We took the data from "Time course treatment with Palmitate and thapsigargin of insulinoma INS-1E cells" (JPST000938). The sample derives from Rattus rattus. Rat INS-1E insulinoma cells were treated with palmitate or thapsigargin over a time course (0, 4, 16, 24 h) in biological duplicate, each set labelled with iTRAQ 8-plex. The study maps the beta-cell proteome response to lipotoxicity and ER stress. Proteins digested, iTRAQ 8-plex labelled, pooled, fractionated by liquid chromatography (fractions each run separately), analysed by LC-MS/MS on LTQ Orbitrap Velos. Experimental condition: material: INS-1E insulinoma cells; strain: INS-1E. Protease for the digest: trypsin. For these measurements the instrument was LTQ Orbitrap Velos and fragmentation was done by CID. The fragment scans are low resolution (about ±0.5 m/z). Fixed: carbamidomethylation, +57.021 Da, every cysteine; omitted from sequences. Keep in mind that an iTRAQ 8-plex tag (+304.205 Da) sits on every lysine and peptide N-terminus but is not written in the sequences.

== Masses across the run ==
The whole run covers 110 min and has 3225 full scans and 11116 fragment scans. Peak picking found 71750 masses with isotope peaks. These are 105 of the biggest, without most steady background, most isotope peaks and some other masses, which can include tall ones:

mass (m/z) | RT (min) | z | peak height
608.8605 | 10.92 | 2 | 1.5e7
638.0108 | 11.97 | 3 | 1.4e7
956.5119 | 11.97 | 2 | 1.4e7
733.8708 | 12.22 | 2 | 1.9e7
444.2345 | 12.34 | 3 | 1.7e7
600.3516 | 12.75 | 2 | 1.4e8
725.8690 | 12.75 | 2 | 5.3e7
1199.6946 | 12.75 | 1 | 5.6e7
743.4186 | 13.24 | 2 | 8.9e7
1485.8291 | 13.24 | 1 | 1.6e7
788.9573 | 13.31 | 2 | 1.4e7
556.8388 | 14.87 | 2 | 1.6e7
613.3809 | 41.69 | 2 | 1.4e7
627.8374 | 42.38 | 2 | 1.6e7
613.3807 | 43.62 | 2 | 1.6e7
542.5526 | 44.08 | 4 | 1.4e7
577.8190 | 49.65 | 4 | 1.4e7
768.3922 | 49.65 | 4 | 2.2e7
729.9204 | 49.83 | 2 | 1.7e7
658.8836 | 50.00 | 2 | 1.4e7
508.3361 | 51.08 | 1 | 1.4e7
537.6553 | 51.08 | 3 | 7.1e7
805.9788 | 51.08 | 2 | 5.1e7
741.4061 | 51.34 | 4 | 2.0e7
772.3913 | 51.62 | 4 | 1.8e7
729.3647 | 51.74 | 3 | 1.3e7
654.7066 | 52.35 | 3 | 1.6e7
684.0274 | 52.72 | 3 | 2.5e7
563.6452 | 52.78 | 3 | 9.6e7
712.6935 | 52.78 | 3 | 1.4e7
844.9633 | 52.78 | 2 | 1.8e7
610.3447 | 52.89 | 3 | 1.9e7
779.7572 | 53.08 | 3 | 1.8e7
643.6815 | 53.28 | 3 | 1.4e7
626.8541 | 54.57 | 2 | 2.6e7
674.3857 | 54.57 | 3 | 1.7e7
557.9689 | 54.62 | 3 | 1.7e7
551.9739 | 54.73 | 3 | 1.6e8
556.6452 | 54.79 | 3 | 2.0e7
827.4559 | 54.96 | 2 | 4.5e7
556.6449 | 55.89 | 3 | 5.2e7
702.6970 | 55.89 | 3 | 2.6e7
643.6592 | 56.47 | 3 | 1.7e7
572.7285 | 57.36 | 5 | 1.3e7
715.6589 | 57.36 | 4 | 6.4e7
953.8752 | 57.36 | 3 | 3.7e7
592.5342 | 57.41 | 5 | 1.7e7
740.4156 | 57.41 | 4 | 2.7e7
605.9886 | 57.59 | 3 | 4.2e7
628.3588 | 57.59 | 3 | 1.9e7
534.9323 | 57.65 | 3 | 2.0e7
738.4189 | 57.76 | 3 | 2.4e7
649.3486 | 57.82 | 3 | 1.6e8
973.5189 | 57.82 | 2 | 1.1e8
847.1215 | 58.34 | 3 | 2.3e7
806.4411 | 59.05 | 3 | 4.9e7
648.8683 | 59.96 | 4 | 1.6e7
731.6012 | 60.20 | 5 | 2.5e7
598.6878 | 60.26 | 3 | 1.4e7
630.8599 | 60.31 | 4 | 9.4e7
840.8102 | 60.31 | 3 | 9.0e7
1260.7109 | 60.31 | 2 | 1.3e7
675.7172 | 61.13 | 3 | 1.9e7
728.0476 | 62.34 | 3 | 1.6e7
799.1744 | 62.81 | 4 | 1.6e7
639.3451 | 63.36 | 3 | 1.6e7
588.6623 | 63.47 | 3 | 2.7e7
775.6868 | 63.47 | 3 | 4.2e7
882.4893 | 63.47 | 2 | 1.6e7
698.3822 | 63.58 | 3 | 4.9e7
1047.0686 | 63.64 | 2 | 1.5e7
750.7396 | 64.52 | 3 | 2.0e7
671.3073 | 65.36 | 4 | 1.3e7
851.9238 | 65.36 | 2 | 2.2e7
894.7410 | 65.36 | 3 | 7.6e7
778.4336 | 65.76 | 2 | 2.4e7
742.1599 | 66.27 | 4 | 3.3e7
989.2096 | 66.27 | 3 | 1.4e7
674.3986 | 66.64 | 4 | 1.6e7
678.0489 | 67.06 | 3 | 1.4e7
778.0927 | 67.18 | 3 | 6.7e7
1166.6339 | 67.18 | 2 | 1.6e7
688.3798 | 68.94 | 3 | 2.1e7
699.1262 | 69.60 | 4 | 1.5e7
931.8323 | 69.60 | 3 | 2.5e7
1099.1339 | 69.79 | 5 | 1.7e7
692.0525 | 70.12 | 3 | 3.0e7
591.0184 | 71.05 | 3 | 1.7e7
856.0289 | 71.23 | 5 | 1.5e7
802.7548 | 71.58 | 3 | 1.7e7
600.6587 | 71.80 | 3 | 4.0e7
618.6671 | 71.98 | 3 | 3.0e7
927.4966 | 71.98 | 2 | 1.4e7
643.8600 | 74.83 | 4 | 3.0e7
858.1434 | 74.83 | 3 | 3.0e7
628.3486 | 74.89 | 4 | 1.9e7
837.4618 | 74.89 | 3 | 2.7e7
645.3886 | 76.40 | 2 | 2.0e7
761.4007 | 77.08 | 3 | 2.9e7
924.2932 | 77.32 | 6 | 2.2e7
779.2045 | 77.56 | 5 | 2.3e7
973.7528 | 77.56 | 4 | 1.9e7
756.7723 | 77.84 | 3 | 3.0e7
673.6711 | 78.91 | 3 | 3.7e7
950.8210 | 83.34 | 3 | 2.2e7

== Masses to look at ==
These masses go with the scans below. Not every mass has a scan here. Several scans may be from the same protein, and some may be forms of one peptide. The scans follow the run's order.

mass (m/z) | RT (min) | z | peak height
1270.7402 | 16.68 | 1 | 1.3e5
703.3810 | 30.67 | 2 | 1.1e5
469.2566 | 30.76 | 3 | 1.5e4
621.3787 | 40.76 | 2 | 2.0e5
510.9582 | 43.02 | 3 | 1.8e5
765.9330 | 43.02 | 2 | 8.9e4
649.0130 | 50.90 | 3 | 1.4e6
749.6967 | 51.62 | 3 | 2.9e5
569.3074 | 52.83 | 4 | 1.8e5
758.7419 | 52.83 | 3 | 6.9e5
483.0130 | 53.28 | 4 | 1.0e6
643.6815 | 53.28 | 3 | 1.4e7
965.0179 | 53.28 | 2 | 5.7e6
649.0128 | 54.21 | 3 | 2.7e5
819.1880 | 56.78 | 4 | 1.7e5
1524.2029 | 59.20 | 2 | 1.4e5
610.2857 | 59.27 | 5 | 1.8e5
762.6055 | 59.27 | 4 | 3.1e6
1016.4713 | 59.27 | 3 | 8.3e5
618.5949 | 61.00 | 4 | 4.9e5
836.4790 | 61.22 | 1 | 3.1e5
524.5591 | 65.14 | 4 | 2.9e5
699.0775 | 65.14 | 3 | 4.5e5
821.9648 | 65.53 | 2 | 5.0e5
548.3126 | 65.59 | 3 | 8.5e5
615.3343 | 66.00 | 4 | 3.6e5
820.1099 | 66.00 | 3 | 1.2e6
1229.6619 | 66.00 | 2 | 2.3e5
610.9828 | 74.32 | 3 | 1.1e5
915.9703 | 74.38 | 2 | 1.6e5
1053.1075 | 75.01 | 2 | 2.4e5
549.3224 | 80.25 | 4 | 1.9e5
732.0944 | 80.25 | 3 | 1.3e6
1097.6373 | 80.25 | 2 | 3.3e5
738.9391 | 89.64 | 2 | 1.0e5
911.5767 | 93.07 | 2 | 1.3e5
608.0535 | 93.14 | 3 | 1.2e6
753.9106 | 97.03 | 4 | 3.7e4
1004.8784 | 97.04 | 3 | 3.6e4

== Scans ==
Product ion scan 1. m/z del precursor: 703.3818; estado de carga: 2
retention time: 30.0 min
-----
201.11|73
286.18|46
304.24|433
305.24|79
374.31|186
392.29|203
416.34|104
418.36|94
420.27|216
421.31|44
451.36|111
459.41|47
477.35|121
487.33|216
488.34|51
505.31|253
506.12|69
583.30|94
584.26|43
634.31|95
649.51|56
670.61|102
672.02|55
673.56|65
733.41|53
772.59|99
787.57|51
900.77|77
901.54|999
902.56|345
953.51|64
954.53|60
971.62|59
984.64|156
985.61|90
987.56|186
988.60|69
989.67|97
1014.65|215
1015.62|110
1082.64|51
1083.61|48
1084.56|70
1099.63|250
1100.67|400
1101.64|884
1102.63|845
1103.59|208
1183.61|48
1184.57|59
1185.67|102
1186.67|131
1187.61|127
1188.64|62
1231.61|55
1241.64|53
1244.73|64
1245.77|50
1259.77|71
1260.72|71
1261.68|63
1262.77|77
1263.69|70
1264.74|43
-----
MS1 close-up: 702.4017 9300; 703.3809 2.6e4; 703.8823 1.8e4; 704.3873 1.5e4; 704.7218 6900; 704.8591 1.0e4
First choice: SLPAVQSDER
Probability correct: 99%
Fragment ions:
| m/z | ion |
|---|---|
| 304.24 | y2 |
| 634.31 | y5 |
| 733.41 | y6 |
| 901.54 | y8 |
| 451.36 | y8++ |
| 1014.65 | y9 |
| 392.29 | b1 |
| 505.31 | b2 |
| 673.56 | b4 |
| 772.59 | b5 |
| 987.56 | b7 |
| 1231.61 | b9 |
| 286.18 | y2-H2O |
| 487.33 | b2-H2O |
| 1084.56 | b8-H2O |
| 477.35 | a2 |
| 506.12 | b2 isotope |
| 902.56 | y8 isotope |
| 988.60 | b7 isotope |
| 1015.62 | y9 isotope |

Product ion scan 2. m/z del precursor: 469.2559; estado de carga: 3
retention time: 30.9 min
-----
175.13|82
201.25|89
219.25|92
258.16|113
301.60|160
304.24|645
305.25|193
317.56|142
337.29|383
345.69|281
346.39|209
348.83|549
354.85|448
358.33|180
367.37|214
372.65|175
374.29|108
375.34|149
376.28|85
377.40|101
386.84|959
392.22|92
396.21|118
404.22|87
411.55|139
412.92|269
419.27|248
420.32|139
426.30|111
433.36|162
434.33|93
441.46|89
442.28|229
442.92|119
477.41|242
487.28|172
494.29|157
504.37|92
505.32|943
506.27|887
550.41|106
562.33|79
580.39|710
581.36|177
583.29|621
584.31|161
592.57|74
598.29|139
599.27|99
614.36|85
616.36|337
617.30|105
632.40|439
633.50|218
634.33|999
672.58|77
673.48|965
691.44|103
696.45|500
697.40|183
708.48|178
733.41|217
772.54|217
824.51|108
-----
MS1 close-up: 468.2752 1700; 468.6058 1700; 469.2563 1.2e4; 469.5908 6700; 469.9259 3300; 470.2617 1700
Same neutral mass as scan 1, in a different charge state. Recurring here: that scan's b1, b2, b4, b5, y2, y5 and y6.
First choice: SLPAVQSDER
Probability correct: 99%
Fragment ions:
| m/z | ion |
|---|---|
| 175.13 | y1 |
| 304.24 | y2 |
| 419.27 | y3 |
| 506.27 | y4 |
| 634.33 | y5 |
| 733.41 | y6 |
| 367.37 | y6++ |
| 392.22 | b1 |
| 505.32 | b2 |
| 673.48 | b4 |
| 772.54 | b5 |
| 386.84 | b5++ |
| 494.29 | b7++ |
| 616.36 | b9++ |
| 477.41 | a2 |

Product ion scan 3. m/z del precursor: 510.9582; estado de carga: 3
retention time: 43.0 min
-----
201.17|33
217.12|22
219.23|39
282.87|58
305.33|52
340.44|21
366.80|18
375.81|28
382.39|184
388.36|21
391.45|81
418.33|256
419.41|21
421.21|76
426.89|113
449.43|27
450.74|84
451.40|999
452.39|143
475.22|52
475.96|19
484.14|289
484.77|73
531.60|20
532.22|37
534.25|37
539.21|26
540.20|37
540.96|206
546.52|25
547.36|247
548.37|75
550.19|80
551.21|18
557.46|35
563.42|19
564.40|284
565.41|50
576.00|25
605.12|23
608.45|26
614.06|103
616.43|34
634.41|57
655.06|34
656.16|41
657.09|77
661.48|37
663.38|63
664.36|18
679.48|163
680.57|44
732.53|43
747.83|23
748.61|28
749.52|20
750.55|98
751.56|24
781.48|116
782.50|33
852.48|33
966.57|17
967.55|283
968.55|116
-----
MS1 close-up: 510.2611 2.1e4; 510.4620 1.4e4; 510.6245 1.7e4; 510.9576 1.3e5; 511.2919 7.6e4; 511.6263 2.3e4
First choice: IESM[+15.9949]ADLK
Probability correct: 99%
Fragment ions:
| m/z | ion |
|---|---|
| 451.40 | y1 |
| 564.40 | y2 |
| 679.48 | y3 |
| 750.55 | y4 |
| 375.81 | y4++ |
| 449.43 | y5++ |
| 557.46 | y7++ |
| 418.33 | b1 |
| 547.36 | b2 |
| 634.41 | b3 |
| 781.48 | b4 |
| 391.45 | b4++ |
| 852.48 | b5 |
| 426.89 | b5++ |
| 967.55 | b6 |
| 540.96 | b7++ |
| 661.48 | y3-H2O |
| 732.53 | y4-H2O |
| 616.43 | b3-H2O |
| 382.39 | b4-H2O++ |
| 484.14 | b6++ or y6-H2O++ |
| 419.41 | b1 isotope |
| 452.39 | y1 isotope |
| 565.41 | y2 isotope |
| 680.57 | y3 isotope |
| 751.56 | y4 isotope |
| 782.50 | b4 isotope |
| 968.55 | b6 isotope |

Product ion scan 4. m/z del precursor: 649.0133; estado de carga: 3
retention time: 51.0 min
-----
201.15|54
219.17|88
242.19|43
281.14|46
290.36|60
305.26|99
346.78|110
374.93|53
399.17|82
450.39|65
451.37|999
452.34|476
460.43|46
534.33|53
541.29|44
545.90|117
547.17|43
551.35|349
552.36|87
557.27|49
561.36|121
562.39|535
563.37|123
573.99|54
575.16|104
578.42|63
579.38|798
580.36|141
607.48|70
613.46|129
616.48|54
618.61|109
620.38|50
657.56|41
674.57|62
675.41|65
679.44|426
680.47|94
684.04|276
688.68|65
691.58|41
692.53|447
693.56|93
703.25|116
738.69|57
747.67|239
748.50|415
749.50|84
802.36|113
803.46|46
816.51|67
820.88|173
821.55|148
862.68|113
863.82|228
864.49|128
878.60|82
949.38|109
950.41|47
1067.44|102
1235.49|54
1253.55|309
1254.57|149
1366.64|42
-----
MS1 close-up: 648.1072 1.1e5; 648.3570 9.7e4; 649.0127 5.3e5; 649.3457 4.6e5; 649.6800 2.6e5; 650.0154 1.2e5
First choice: FVQCP[+15.9949]DGELQK
Probability correct: 75%
Alternatives: other (confidence 25%)
Fragment ions:
| m/z | ion |
|---|---|
| 451.37 | y1 |
| 579.38 | y2 |
| 290.36 | y2++ |
| 692.53 | y3 |
| 346.78 | y3++ |
| 821.55 | y4 |
| 878.60 | y5 |
| 747.67 | y10++ |
| 551.35 | b2 |
| 679.44 | b3 |
| 1067.44 | b6 |
| 1253.55 | b8 |
| 1366.64 | b9 |
| 684.04 | b9++ |
| 561.36 | y2-H2O |
| 674.57 | y3-H2O |
| 618.61 | b8-H2O++ |
| 552.36 | b2 isotope |
| 580.36 | y2 isotope |
| 680.47 | b3 isotope |
| 693.56 | y3 isotope |
| 1254.57 | b8 isotope |

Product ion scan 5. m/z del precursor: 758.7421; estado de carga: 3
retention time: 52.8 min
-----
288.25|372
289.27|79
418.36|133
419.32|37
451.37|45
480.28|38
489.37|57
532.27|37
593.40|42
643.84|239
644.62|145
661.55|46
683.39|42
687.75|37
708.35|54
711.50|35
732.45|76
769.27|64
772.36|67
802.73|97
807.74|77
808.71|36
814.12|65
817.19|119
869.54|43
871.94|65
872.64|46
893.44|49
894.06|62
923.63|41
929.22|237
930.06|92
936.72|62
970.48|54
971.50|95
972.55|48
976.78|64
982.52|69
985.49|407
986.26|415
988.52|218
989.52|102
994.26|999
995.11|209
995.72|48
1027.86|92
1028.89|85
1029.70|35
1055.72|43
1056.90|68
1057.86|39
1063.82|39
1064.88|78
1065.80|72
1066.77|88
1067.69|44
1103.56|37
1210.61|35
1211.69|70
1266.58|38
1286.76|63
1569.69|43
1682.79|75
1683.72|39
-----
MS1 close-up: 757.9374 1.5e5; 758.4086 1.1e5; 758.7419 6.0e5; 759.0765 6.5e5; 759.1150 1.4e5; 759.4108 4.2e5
First choice: IASKYDQQAEEDLR
Probability correct: 99%
Fragment ions:
| m/z | ion |
|---|---|
| 288.25 | y2 |
| 532.27 | y4 |
| 661.55 | y5 |
| 732.45 | y6 |
| 988.52 | y8 |
| 1103.56 | y9 |
| 1266.58 | y10 |
| 893.44 | y12++ |
| 929.22 | y13++ |
| 418.36 | b1 |
| 489.37 | b2 |
| 1286.76 | b6 |
| 643.84 | b6++ |
| 807.74 | b9++ |
| 871.94 | b10++ |
| 936.72 | b11++ |
| 994.26 | b12++ |
| 970.48 | y8-H2O |
| 971.50 | y8-NH3 |
| 985.49 | b12-H2O++ or b12-NH3++ |
| 419.32 | b1 isotope |
| 972.55 | y8-NH3 isotope |
| 989.52 | y8 isotope |

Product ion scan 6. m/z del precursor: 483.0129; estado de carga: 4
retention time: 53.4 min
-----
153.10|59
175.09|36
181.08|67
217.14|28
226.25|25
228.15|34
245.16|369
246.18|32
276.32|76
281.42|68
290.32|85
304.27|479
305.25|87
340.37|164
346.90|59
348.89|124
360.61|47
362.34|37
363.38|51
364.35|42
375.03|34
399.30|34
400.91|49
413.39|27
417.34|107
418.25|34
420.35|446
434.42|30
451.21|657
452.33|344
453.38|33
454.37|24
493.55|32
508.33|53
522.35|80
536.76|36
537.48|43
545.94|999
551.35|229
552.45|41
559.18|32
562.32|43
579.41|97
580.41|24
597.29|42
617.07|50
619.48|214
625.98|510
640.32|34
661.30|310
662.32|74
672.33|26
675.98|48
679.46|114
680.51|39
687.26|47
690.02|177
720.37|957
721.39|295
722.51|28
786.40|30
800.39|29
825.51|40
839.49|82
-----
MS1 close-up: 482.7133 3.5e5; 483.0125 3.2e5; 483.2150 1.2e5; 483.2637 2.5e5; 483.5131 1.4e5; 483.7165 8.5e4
First choice: FVQCPDGELQK
Probability correct: 99%
Fragment ions:
| m/z | ion |
|---|---|
| 451.21 | y1 |
| 579.41 | y2 |
| 290.32 | y2++ |
| 545.94 | y7++ |
| 625.98 | y8++ |
| 690.02 | y9++ |
| 551.35 | b2 |
| 679.46 | b3 |
| 340.37 | b3++ |
| 839.49 | b4 |
| 420.35 | b4++ |
| 619.48 | b8++ |
| 552.45 | b2 isotope |
| 580.41 | y2 isotope |
| 680.51 | b3 isotope |

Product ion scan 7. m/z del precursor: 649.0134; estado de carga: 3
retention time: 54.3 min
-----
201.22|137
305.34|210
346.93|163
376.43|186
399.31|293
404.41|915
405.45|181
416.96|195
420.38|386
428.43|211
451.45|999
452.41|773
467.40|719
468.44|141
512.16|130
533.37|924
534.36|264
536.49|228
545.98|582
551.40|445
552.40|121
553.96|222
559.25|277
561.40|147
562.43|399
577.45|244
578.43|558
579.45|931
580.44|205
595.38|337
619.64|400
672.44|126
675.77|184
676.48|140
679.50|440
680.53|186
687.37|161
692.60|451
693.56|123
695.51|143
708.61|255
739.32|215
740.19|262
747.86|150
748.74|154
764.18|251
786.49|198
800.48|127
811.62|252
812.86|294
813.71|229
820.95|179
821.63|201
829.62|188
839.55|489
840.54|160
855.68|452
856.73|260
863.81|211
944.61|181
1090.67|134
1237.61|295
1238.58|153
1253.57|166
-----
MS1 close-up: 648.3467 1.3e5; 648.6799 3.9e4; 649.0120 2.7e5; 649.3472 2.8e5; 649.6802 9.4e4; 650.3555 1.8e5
Relative to scan 6, the neutral mass is about 16.00 Da heavier. Shared peaks include scan 6's b2, b3, b4, b4++, y1 and y2.
First choice: FVQCP[+15.9949]DGELQK
Probability correct: 70%
Alternatives: other (confidence 30%)
Fragment ions:
| m/z | ion |
|---|---|
| 451.45 | y1 |
| 579.45 | y2 |
| 692.60 | y3 |
| 346.93 | y3++ |
| 821.63 | y4 |
| 551.40 | b2 |
| 679.50 | b3 |
| 839.55 | b4 |
| 420.38 | b4++ |
| 1253.57 | b8 |
| 553.96 | y7++ or b7-H2O++ |
| 747.86 | b10++ or y10++ |
| 552.40 | b2 isotope |
| 580.44 | y2 isotope |
| 680.53 | b3 isotope |
| 693.56 | y3 isotope |
| 840.54 | b4 isotope |

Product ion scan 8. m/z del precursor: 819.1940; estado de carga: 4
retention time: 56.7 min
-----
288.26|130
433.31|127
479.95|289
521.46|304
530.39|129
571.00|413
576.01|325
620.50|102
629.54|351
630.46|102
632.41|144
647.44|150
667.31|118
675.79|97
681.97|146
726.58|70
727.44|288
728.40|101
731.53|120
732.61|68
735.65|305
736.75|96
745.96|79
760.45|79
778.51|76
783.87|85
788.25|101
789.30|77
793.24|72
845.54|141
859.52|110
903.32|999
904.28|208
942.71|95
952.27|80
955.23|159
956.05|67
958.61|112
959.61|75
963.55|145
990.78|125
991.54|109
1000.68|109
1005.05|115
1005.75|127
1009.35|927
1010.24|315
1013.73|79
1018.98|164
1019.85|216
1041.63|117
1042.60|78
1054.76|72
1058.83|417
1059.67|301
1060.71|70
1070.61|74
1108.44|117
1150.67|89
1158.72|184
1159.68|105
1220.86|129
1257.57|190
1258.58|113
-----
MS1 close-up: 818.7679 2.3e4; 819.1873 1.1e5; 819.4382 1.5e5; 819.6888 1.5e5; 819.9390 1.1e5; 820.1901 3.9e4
First choice: QAQVNLTVVDKPDPPAGTP[+15.9949]CASDIR
Probability correct: 10%
Alternatives: QAQVNLTVVDKPDP[+15.9949]PAGTPCASDIR (confidence 10%); QAQVNLTVVDKPDPP[+15.9949]AGTPCASDIR (confidence 10%); other (confidence 70%)
Fragment ions (best match):
| m/z | ion |
|---|---|
| 288.26 | y2 |
| 1257.57 | y12 |
| 629.54 | y12++ |
| 735.65 | y14++ |
| 1058.83 | y17++ |
| 1108.44 | y18++ |
| 433.31 | b1 |
| 632.41 | b3 |
| 731.53 | b4 |
| 845.54 | b5 |
| 958.61 | b6 |
| 479.95 | b6++ |
| 903.32 | b11++ |
| 1220.86 | b18++ |
| 726.58 | y14-H2O++ |
| 1041.63 | b7-H2O |
| 942.71 | b12-H2O++ or y15-H2O++ |
| 1009.35 | b13++ or y16++ |
| 1158.72 | b8 or y19++ |
| 732.61 | b4 isotope |
| 959.61 | b6 isotope |
| 1258.58 | y12 isotope |

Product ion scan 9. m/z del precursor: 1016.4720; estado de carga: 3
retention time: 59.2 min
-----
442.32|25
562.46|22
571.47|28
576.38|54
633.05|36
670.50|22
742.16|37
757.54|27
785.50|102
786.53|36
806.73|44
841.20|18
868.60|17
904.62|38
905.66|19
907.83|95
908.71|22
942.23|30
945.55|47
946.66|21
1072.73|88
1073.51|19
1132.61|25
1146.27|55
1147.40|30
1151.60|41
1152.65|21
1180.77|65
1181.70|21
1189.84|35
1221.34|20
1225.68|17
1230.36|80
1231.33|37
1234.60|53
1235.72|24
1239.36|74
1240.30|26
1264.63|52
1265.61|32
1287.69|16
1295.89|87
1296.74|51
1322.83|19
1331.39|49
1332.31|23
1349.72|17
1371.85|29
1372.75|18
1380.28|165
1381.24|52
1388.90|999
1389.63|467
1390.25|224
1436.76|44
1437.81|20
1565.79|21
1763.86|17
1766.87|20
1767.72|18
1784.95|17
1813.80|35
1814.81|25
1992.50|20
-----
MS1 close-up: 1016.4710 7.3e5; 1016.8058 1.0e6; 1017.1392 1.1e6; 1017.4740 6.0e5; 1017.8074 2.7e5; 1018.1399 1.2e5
First choice: HNNDTQHIW[+31.9898]ESDSNEFSVIADPR
Probability correct: 90%
Fragment ions:
| m/z | ion |
|---|---|
| 571.47 | y5 |
| 757.54 | y7 |
| 904.62 | y8 |
| 1234.60 | y11 |
| 1349.72 | y12 |
| 1436.76 | y13 |
| 1565.79 | y14 |
| 442.32 | b1 |
| 785.50 | b4 |
| 1151.60 | b7 |
| 576.38 | b7++ |
| 1264.63 | b8 |
| 633.05 | b8++ |
| 742.16 | b9++ |
| 806.73 | b10++ |
| 1813.80 | b12 |
| 907.83 | b12++ |
| 1146.27 | b16++ |
| 1239.36 | b18++ |
| 1295.89 | b19++ |
| 1331.39 | b20++ |
| 1388.90 | b21++ |
| 1072.73 | b15++ or y18-H2O++ |
| 786.53 | b4 isotope |
| 905.66 | y8 isotope |
| 1152.65 | b7 isotope |
| 1235.72 | y11 isotope |
| 1265.61 | b8 isotope |
| 1437.81 | y13 isotope |
| 1814.81 | b12 isotope |

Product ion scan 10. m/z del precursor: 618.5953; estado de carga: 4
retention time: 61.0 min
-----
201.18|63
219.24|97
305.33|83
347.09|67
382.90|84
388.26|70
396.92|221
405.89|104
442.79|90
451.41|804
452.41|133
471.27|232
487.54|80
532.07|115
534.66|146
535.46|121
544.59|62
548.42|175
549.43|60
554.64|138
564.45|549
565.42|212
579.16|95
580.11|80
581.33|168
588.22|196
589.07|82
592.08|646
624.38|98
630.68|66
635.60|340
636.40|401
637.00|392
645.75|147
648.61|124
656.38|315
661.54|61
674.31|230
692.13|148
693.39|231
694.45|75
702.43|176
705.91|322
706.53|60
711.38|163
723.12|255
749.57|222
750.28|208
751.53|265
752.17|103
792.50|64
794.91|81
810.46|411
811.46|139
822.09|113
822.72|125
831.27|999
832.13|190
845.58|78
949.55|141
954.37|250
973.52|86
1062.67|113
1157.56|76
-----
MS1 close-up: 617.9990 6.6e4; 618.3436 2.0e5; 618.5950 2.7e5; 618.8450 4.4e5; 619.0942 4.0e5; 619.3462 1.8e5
First choice: DGM[+15.9949]SVYDSLDKALK as its M+1 isotope
Probability correct: 99%
Fragment ions:
| m/z | ion |
|---|---|
| 451.41 | y1 |
| 564.45 | y2 |
| 635.60 | y3 |
| 534.66 | y4++ |
| 592.08 | y5++ |
| 648.61 | y6++ |
| 692.13 | y7++ |
| 749.57 | y8++ |
| 831.27 | y9++ |
| 554.64 | y9+++ |
| 624.38 | b3 |
| 711.38 | b4 |
| 810.46 | b5 |
| 973.52 | b6 |
| 588.22 | b8++ |
| 702.43 | b10++ |
| 954.37 | b12++ |
| 792.50 | b5-H2O |
| 1157.56 | b8-H2O |
| 693.39 | b4-H2O or b10-H2O++ |
| 452.41 | y1 isotope |
| 565.42 | y2 isotope |
| 811.46 | b5 isotope |

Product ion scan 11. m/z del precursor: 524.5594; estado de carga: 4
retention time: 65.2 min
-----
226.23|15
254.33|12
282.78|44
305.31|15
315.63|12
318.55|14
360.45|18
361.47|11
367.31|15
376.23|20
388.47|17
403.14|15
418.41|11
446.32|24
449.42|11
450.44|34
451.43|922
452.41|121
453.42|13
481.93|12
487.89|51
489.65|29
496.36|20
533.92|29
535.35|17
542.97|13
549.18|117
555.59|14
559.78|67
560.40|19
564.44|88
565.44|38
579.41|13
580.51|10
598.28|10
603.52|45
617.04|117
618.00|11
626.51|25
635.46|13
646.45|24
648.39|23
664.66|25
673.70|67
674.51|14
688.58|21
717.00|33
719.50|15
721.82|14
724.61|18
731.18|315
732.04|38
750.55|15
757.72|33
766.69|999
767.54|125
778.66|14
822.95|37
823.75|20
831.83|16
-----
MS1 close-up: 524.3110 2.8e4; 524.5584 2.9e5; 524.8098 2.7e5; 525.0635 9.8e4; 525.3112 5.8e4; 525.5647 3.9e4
First choice: ETLAVREELDALK
Probability correct: 99%
Fragment ions:
| m/z | ion |
|---|---|
| 451.43 | y1 |
| 564.44 | y2 |
| 282.78 | y2++ |
| 648.39 | b3 |
| 617.04 | b8++ |
| 731.18 | b10++ |
| 766.69 | b11++ |
| 452.41 | y1 isotope |
| 565.44 | y2 isotope |

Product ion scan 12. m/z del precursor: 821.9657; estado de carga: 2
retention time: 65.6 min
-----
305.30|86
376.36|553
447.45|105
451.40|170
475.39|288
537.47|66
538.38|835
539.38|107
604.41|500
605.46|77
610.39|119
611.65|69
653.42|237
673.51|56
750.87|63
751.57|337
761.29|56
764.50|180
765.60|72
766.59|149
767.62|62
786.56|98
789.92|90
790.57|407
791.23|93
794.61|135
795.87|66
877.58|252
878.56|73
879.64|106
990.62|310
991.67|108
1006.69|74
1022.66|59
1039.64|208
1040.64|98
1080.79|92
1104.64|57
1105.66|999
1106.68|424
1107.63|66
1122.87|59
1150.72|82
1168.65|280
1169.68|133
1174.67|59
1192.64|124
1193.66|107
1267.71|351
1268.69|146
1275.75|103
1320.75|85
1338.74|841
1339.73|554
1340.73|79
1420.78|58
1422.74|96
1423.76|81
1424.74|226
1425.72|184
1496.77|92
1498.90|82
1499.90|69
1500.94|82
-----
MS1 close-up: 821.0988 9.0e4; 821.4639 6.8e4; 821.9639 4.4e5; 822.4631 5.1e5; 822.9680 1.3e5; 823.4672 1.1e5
First choice: AVECLLDSK
Probability correct: 99%
Fragment ions:
| m/z | ion |
|---|---|
| 451.40 | y1 |
| 538.38 | y2 |
| 653.42 | y3 |
| 766.59 | y4 |
| 879.64 | y5 |
| 1039.64 | y6 |
| 1168.65 | y7 |
| 1267.71 | y8 |
| 376.36 | b1 |
| 475.39 | b2 |
| 604.41 | b3 |
| 764.50 | b4 |
| 877.58 | b5 |
| 990.62 | b6 |
| 1105.66 | b7 |
| 1192.64 | b8 |
| 1022.66 | y6-NH3 |
| 1150.72 | y7-H2O |
| 1174.67 | b8-H2O |
| 447.45 | a2 |
| 539.38 | y2 isotope |
| 605.46 | b3 isotope |
| 765.60 | b4 isotope |
| 767.62 | y4 isotope |
| 878.56 | b5 isotope |
| 991.67 | b6 isotope |
| 1040.64 | y6 isotope |
| 1106.68 | b7 isotope |
| 1169.68 | y7 isotope |
| 1193.66 | b8 isotope |
| 1268.69 | y8 isotope |

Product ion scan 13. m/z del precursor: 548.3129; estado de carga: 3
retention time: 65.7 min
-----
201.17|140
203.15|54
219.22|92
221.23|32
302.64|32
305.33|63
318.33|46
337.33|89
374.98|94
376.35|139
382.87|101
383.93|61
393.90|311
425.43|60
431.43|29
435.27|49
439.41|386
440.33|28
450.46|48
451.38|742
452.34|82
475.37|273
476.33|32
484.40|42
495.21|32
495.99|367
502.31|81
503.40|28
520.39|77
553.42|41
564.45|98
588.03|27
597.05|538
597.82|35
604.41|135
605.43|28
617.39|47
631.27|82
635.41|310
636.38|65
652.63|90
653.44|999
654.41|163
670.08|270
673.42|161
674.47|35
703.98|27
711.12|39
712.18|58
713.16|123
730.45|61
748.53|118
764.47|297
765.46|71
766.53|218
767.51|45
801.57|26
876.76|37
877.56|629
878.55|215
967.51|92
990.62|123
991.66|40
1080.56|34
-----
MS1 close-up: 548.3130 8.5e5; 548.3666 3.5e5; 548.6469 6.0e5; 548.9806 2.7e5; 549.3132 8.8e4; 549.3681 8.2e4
Same neutral mass as scan 12, in a different charge state and at about the same time. Recurring here: that scan's b2, b3, b4, b5, b6, y1, y3 and y4.
First choice: AVECLLDSK
Probability correct: 99%
Fragment ions:
| m/z | ion |
|---|---|
| 451.38 | y1 |
| 653.44 | y3 |
| 766.53 | y4 |
| 376.35 | b1 |
| 475.37 | b2 |
| 604.41 | b3 |
| 764.47 | b4 |
| 382.87 | b4++ |
| 877.56 | b5 |
| 439.41 | b5++ |
| 990.62 | b6 |
| 495.99 | b6++ |
| 553.42 | b7++ |
| 597.05 | b8++ |
| 635.41 | y3-H2O |
| 748.53 | y4-H2O |
| 374.98 | y4-H2O++ |
| 452.34 | y1 isotope |
| 476.33 | b2 isotope |
| 605.43 | b3 isotope |
| 654.41 | y3 isotope |
| 765.46 | b4 isotope |
| 767.51 | y4 isotope |
| 878.55 | b5 isotope |
| 991.66 | b6 isotope |

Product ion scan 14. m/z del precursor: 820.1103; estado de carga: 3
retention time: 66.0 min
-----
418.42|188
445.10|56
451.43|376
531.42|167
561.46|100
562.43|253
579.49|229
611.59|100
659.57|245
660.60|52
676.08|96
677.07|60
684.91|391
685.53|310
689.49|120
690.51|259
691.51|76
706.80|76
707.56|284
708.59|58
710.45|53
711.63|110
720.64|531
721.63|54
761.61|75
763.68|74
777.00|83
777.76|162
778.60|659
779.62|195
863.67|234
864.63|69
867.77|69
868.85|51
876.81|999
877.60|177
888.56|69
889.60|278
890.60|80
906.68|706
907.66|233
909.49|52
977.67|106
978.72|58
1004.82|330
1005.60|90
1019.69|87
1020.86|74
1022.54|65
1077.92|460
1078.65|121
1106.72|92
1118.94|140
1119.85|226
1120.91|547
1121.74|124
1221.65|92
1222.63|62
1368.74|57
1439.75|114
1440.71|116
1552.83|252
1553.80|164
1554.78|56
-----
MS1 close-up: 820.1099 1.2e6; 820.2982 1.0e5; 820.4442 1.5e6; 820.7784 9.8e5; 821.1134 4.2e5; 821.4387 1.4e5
First choice: LLQGFNEDM[+15.9949]AIQAQQK
Probability correct: 99%
Fragment ions:
| m/z | ion |
|---|---|
| 451.43 | y1 |
| 579.49 | y2 |
| 707.56 | y3 |
| 778.60 | y4 |
| 906.68 | y5 |
| 1019.69 | y6 |
| 418.42 | b1 |
| 531.42 | b2 |
| 659.57 | b3 |
| 863.67 | b5 |
| 977.67 | b6 |
| 1106.72 | b7 |
| 1221.65 | b8 |
| 611.59 | b8++ |
| 1368.74 | b9 |
| 684.91 | b9++ |
| 1439.75 | b10 |
| 720.64 | b10++ |
| 1552.83 | b11 |
| 777.00 | b11++ |
| 876.81 | b13++ |
| 1004.82 | b15++ |
| 561.46 | y2-H2O |
| 562.43 | y2-NH3 |
| 689.49 | y3-H2O |
| 690.51 | y3-NH3 |
| 761.61 | y4-NH3 |
| 888.56 | y5-H2O |
| 889.60 | y5-NH3 |
| 676.08 | b9-H2O++ |
| 711.63 | b10-H2O++ |
| 867.77 | b13-H2O++ |
| 660.60 | b3 isotope |
| 691.51 | y3-NH3 isotope |
| 708.59 | y3 isotope |
| 779.62 | y4 isotope |
| 864.63 | b5 isotope |
| 890.60 | y5-NH3 isotope |
| 907.66 | y5 isotope |
| 978.72 | b6 isotope |
| 1222.63 | b8 isotope |
| 1440.71 | b10 isotope |
| 1553.80 | b11 isotope |

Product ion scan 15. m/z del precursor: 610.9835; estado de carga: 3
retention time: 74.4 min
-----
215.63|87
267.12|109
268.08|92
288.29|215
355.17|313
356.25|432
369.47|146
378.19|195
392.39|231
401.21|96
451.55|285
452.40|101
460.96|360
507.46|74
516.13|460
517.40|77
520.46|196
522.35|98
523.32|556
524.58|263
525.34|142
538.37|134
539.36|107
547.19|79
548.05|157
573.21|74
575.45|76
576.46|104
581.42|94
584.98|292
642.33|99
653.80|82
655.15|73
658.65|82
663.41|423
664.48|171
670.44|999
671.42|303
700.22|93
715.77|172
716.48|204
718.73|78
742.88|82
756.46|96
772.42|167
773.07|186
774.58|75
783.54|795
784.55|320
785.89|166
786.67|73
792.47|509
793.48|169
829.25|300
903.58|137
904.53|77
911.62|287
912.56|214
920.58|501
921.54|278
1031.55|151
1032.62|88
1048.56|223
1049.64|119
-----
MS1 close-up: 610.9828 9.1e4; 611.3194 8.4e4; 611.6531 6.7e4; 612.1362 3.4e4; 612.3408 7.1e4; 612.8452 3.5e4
First choice: W[+31.9898]FIQQEM[+15.9949]DLLR
Probability correct: 90%
Fragment ions:
| m/z | ion |
|---|---|
| 288.29 | y2 |
| 663.41 | y5 |
| 792.47 | y6 |
| 920.58 | y7 |
| 460.96 | y7++ |
| 1048.56 | y8 |
| 581.42 | y9++ |
| 655.15 | y10++ |
| 523.32 | b1 |
| 670.44 | b2 |
| 783.54 | b3 |
| 911.62 | b4 |
| 520.46 | b5++ |
| 584.98 | b6++ |
| 658.65 | b7++ |
| 772.42 | b9++ |
| 829.25 | b10++ |
| 774.58 | y6-H2O |
| 1031.55 | y8-NH3 |
| 642.33 | a2 |
| 664.48 | y5 isotope |
| 671.42 | b2 isotope |
| 784.55 | b3 isotope |
| 793.48 | y6 isotope |
| 912.56 | b4 isotope |
| 921.54 | y7 isotope |
| 1032.62 | y8-NH3 isotope |
| 1049.64 | y8 isotope |

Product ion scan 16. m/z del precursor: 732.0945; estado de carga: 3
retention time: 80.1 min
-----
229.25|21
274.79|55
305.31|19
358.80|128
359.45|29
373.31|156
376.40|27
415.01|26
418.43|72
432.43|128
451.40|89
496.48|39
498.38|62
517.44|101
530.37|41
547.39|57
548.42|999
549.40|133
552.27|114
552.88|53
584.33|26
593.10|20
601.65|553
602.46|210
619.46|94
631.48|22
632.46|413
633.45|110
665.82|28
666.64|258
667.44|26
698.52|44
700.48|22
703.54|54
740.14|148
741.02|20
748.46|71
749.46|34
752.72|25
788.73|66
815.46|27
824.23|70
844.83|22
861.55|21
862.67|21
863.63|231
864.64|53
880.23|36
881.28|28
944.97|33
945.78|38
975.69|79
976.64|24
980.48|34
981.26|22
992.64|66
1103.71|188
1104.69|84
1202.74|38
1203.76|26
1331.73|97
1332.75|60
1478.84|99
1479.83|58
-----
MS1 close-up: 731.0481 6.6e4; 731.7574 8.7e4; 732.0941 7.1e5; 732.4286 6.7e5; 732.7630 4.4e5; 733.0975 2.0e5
First choice: LVDVPFQVEFPAPK
Probability correct: 99%
Fragment ions:
| m/z | ion |
|---|---|
| 451.40 | y1 |
| 548.42 | y2 |
| 274.79 | y2++ |
| 619.46 | y3 |
| 358.80 | y4++ |
| 863.63 | y5 |
| 432.43 | y5++ |
| 992.64 | y6 |
| 418.43 | b1 |
| 517.44 | b2 |
| 632.46 | b3 |
| 975.69 | b6 |
| 1103.71 | b7 |
| 552.27 | b7++ |
| 1202.74 | b8 |
| 1331.73 | b9 |
| 666.64 | b9++ |
| 1478.84 | b10 |
| 740.14 | b10++ |
| 788.73 | b11++ |
| 824.23 | b12++ |
| 530.37 | y2-H2O |
| 698.52 | y4-H2O |
| 593.10 | b8-H2O++ |
| 703.54 | a4 |
| 601.65 | b8++ or y8-H2O++ |
| 549.40 | y2 isotope |
| 633.45 | b3 isotope |
| 864.64 | y5 isotope |
| 976.64 | b6 isotope |
| 1104.69 | b7 isotope |
| 1203.76 | b8 isotope |
| 1332.75 | b9 isotope |
| 1479.83 | b10 isotope |

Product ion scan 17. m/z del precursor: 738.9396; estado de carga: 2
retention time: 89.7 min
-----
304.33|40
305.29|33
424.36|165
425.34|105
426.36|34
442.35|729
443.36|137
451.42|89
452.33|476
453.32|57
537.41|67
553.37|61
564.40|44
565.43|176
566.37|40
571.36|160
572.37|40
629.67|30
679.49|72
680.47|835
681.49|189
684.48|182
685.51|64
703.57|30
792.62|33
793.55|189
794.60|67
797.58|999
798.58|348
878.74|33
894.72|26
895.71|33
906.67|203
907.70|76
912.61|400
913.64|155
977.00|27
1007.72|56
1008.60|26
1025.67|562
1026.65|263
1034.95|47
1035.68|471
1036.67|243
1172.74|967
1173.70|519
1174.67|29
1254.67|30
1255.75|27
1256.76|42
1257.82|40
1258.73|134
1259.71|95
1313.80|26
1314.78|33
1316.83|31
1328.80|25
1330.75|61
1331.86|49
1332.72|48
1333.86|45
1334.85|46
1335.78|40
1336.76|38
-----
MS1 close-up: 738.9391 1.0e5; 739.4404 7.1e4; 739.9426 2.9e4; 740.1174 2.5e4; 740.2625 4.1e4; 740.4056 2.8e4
First choice: FLDLLEPLGR
Probability correct: 99%
Fragment ions:
| m/z | ion |
|---|---|
| 442.35 | y4 |
| 571.36 | y5 |
| 684.48 | y6 |
| 797.58 | y7 |
| 912.61 | y8 |
| 1025.67 | y9 |
| 452.33 | b1 |
| 565.43 | b2 |
| 680.47 | b3 |
| 793.55 | b4 |
| 906.67 | b5 |
| 1035.68 | b6 |
| 553.37 | y5-H2O |
| 537.41 | a2 |
| 878.74 | a5 |
| 424.36 | a1 or y4-H2O |
| 443.36 | y4 isotope |
| 453.32 | b1 isotope |
| 566.37 | b2 isotope |
| 572.37 | y5 isotope |
| 681.49 | b3 isotope |
| 685.51 | y6 isotope |
| 794.60 | b4 isotope |
| 798.58 | y7 isotope |
| 907.70 | b5 isotope |
| 913.64 | y8 isotope |
| 1026.65 | y9 isotope |
| 1036.67 | b6 isotope |

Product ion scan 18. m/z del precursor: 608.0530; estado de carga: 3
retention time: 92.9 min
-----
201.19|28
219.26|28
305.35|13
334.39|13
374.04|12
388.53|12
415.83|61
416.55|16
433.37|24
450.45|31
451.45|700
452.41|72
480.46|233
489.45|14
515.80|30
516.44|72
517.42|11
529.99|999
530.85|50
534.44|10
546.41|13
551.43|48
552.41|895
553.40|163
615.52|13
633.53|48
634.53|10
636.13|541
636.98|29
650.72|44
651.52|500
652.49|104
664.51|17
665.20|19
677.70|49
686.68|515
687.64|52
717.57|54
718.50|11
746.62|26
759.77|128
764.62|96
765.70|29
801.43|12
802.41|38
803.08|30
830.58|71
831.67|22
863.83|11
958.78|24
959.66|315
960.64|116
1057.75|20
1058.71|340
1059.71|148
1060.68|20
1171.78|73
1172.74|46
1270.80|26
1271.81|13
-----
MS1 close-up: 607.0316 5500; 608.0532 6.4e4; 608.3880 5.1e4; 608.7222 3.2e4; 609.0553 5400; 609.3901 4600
First choice: ALDLIEVLVTK
Probability correct: 99%
Fragment ions:
| m/z | ion |
|---|---|
| 451.45 | y1 |
| 552.41 | y2 |
| 651.52 | y3 |
| 764.62 | y4 |
| 489.45 | b2 |
| 717.57 | b4 |
| 830.58 | b5 |
| 415.83 | b5++ |
| 959.66 | b6 |
| 480.46 | b6++ |
| 1058.71 | b7 |
| 529.99 | b7++ |
| 1171.78 | b8 |
| 1270.80 | b9 |
| 636.13 | b9++ |
| 686.68 | b10++ |
| 433.37 | y1-H2O |
| 633.53 | y3-H2O |
| 746.62 | y4-H2O |
| 677.70 | b10-H2O++ |
| 452.41 | y1 isotope |
| 634.53 | y3-H2O isotope |
| 652.49 | y3 isotope |
| 718.50 | b4 isotope |
| 765.70 | y4 isotope |
| 831.67 | b5 isotope |
| 960.64 | b6 isotope |
| 1059.71 | b7 isotope |
| 1172.74 | b8 isotope |
| 1271.81 | b9 isotope |

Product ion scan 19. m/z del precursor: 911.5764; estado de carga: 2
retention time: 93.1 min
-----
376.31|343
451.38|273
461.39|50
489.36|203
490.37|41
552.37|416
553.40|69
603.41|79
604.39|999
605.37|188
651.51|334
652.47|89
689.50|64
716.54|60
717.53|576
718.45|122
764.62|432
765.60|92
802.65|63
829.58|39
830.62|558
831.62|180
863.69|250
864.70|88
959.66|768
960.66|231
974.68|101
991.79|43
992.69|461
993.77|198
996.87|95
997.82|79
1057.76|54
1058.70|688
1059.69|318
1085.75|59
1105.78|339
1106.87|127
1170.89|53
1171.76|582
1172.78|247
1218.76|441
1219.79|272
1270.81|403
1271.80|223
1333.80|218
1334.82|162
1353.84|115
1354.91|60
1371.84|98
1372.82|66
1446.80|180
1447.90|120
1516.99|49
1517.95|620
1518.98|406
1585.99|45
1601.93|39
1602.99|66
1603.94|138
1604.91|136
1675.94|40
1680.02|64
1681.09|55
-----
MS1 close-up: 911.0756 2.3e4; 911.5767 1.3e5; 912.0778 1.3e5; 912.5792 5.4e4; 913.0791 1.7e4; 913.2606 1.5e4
The same neutral mass as scan 18, at another charge and at about the same time. Shared peaks include that scan's b6, b7, b8, b9, y1, y2, y3 and y4.
First choice: ALDLIEVLVTK
Probability correct: 99%
Fragment ions:
| m/z | ion |
|---|---|
| 451.38 | y1 |
| 552.37 | y2 |
| 651.51 | y3 |
| 764.62 | y4 |
| 863.69 | y5 |
| 992.69 | y6 |
| 1105.78 | y7 |
| 1218.76 | y8 |
| 1333.80 | y9 |
| 376.31 | b1 |
| 489.36 | b2 |
| 604.39 | b3 |
| 717.53 | b4 |
| 830.62 | b5 |
| 959.66 | b6 |
| 1058.70 | b7 |
| 1171.76 | b8 |
| 1270.81 | b9 |
| 1371.84 | b10 |
| 974.68 | y6-H2O |
| 1353.84 | b10-H2O |
| 461.39 | a2 |
| 689.50 | a4 |
| 802.65 | a5 |
| 490.37 | b2 isotope |
| 605.37 | b3 isotope |
| 652.47 | y3 isotope |
| 718.45 | b4 isotope |
| 765.60 | y4 isotope |
| 831.62 | b5 isotope |
| 864.70 | y5 isotope |
| 960.66 | b6 isotope |
| 993.77 | y6 isotope |
| 1059.69 | b7 isotope |
| 1106.87 | y7 isotope |
| 1172.78 | b8 isotope |
| 1219.79 | y8 isotope |
| 1271.80 | b9 isotope |
| 1334.82 | y9 isotope |
| 1372.82 | b10 isotope |

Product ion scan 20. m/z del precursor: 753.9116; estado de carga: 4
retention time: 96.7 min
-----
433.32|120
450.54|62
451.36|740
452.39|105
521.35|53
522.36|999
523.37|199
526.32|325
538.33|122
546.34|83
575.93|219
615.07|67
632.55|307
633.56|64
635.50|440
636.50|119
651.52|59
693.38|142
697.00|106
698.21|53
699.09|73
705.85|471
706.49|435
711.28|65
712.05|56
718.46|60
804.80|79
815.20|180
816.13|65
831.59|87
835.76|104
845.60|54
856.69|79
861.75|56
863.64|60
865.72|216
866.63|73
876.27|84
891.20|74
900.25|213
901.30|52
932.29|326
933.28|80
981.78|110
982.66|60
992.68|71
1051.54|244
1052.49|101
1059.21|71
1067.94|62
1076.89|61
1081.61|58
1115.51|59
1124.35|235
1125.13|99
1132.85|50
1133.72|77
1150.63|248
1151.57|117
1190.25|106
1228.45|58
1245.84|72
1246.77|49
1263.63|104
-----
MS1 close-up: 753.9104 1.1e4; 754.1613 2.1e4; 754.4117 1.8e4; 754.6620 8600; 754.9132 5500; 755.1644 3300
First choice: QLM[+15.9949]DNEVLM[+15.9949]AFTSYATIILAK
Probability correct: 99%
Fragment ions:
| m/z | ion |
|---|---|
| 451.36 | y1 |
| 522.36 | y2 |
| 635.50 | y3 |
| 861.75 | y5 |
| 932.29 | y14++ |
| 981.78 | y15++ |
| 433.32 | b1 |
| 546.34 | b2 |
| 693.38 | b3 |
| 1051.54 | b6 |
| 526.32 | b6++ |
| 1150.63 | b7 |
| 575.93 | b7++ |
| 1263.63 | b8 |
| 632.55 | b8++ |
| 705.85 | b9++ |
| 815.20 | b11++ |
| 865.72 | b12++ |
| 900.25 | b13-H2O++ |
| 1124.35 | b17-H2O++ |
| 452.39 | y1 isotope |
| 523.37 | y2 isotope |
| 636.50 | y3 isotope |
| 1052.49 | b6 isotope |
| 1151.57 | b7 isotope |

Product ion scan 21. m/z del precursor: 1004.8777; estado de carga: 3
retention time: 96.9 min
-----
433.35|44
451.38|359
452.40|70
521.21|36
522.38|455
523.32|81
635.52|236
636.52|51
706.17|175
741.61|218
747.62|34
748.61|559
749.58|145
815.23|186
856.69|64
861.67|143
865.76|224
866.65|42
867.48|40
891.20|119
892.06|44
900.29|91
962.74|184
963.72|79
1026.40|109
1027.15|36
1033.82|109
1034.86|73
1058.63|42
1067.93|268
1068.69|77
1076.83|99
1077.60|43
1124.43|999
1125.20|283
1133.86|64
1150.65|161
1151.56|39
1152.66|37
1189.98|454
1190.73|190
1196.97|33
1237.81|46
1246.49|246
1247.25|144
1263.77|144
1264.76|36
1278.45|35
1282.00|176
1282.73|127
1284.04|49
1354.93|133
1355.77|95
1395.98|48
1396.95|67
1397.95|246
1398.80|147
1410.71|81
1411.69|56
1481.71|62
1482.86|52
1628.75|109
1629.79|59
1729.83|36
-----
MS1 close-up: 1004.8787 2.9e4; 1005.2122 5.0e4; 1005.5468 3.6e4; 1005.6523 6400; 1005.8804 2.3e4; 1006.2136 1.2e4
Same neutral mass as scan 20, in a different charge state and at about the same time. Recurring here: that scan's b8, b9++, b11++, b12++, y1, y2, y3 and y5.
First choice: QLM[+15.9949]DNEVLM[+15.9949]AFTSYATIILAK
Probability correct: 99%
Fragment ions:
| m/z | ion |
|---|---|
| 451.38 | y1 |
| 522.38 | y2 |
| 635.52 | y3 |
| 748.61 | y4 |
| 861.67 | y5 |
| 962.74 | y6 |
| 1033.82 | y7 |
| 1196.97 | y8 |
| 1150.65 | b7 |
| 1263.77 | b8 |
| 1410.71 | b9 |
| 706.17 | b9++ |
| 1481.71 | b10 |
| 741.61 | b10++ |
| 1628.75 | b11 |
| 815.23 | b11++ |
| 1729.83 | b12 |
| 865.76 | b12++ |
| 1026.40 | b15++ |
| 1076.83 | b16++ |
| 1189.98 | b18++ |
| 1246.49 | b19++ |
| 856.69 | b12-H2O++ |
| 900.29 | b13-H2O++ |
| 1124.43 | b17-H2O++ |
| 1282.00 | b20++ or y20-H2O++ |
| 452.40 | y1 isotope |
| 523.32 | y2 isotope |
| 636.52 | y3 isotope |
| 749.58 | y4 isotope |
| 963.72 | y6 isotope |
| 1034.86 | y7 isotope |
| 1151.56 | b7 isotope |
| 1264.76 | b8 isotope |
| 1411.69 | b9 isotope |
| 1482.86 | b10 isotope |
| 1629.79 | b11 isotope |

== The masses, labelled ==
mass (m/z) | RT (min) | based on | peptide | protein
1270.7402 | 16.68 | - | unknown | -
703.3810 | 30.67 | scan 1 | SLPAVQSDER | Prim2
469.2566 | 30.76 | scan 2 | SLPAVQSDER | Prim2
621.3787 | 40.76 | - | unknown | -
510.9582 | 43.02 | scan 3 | IESM[+15.9949]ADLK | Mgst1
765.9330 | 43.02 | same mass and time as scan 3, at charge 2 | IESM[+15.9949]ADLK | Mgst1
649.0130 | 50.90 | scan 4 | FVQCP[+15.9949]DGELQK (uncertain) | Ruvbl2, if the peptide is right
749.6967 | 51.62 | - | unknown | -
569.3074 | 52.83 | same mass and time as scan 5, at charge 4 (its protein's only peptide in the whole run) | IASKYDQQAEEDLR | Cnn3 (rests on one peptide)
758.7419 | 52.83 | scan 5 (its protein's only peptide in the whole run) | IASKYDQQAEEDLR | Cnn3 (rests on one peptide)
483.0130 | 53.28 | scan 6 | FVQCPDGELQK | Ruvbl2
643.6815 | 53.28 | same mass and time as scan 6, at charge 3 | FVQCPDGELQK | Ruvbl2
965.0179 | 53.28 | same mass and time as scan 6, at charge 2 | FVQCPDGELQK | Ruvbl2
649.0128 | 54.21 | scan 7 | FVQCP[+15.9949]DGELQK (uncertain) | Ruvbl2, if the peptide is right
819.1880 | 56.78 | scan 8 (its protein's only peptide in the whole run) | QAQVNLTVVDKPDPPAGTP[+15.9949]CASDIR (only a guess) | Mylk, if the peptide is right (rests on one peptide)
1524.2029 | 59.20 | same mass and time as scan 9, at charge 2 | HNNDTQHIW[+31.9898]ESDSNEFSVIADPR | Hsp90b1
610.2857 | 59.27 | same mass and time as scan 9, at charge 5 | HNNDTQHIW[+31.9898]ESDSNEFSVIADPR | Hsp90b1
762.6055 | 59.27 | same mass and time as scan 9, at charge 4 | HNNDTQHIW[+31.9898]ESDSNEFSVIADPR | Hsp90b1
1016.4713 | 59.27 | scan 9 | HNNDTQHIW[+31.9898]ESDSNEFSVIADPR | Hsp90b1
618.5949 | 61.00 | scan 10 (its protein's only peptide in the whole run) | DGM[+15.9949]SVYDSLDKALK as its M+1 isotope | Araf (rests on one peptide)
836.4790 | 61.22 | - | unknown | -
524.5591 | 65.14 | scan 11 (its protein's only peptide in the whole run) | ETLAVREELDALK | Trappc6a (rests on one peptide)
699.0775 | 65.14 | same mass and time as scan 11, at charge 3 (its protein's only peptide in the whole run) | ETLAVREELDALK | Trappc6a (rests on one peptide)
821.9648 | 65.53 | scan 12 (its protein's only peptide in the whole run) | AVECLLDSK | Sec62 (rests on one peptide)
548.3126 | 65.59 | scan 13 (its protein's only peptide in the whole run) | AVECLLDSK | Sec62 (rests on one peptide)
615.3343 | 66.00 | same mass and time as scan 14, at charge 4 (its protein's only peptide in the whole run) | LLQGFNEDM[+15.9949]AIQAQQK | Hat1 (rests on one peptide)
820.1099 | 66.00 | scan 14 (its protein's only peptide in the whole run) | LLQGFNEDM[+15.9949]AIQAQQK | Hat1 (rests on one peptide)
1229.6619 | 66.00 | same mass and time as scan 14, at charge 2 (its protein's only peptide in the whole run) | LLQGFNEDM[+15.9949]AIQAQQK | Hat1 (rests on one peptide)
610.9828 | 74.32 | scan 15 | W[+31.9898]FIQQEM[+15.9949]DLLR | Prim2
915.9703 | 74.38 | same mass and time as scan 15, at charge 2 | W[+31.9898]FIQQEM[+15.9949]DLLR | Prim2
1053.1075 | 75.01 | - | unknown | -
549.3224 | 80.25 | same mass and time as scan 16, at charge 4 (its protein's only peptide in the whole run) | LVDVPFQVEFPAPK | Apbb1 (rests on one peptide)
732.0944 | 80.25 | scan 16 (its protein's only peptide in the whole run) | LVDVPFQVEFPAPK | Apbb1 (rests on one peptide)
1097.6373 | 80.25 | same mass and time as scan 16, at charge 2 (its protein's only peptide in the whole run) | LVDVPFQVEFPAPK | Apbb1 (rests on one peptide)
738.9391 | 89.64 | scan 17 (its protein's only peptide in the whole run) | FLDLLEPLGR | Spectrin beta chain (A6HCB4) (rests on one peptide)
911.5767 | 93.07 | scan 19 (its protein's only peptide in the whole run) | ALDLIEVLVTK | Mybbp1a (rests on one peptide)
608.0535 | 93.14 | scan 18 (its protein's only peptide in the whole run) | ALDLIEVLVTK | Mybbp1a (rests on one peptide)
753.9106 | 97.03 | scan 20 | QLM[+15.9949]DNEVLM[+15.9949]AFTSYATIILAK | Mgst1
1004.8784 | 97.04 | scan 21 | QLM[+15.9949]DNEVLM[+15.9949]AFTSYATIILAK | Mgst1

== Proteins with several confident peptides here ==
- Scans 1, 2 and 15: 2 peptides of DNA primase large subunit (Prim2, O89044, Rattus norvegicus). These scans cover residues 119-129 and 236-245 of its 507 residues.
- Scans 3, 20 and 21: 2 peptides of Microsomal glutathione S-transferase 1 (Mgst1, A0A8I6ACC0, Rattus norvegicus). These scans cover residues 69-97 of its 226 residues.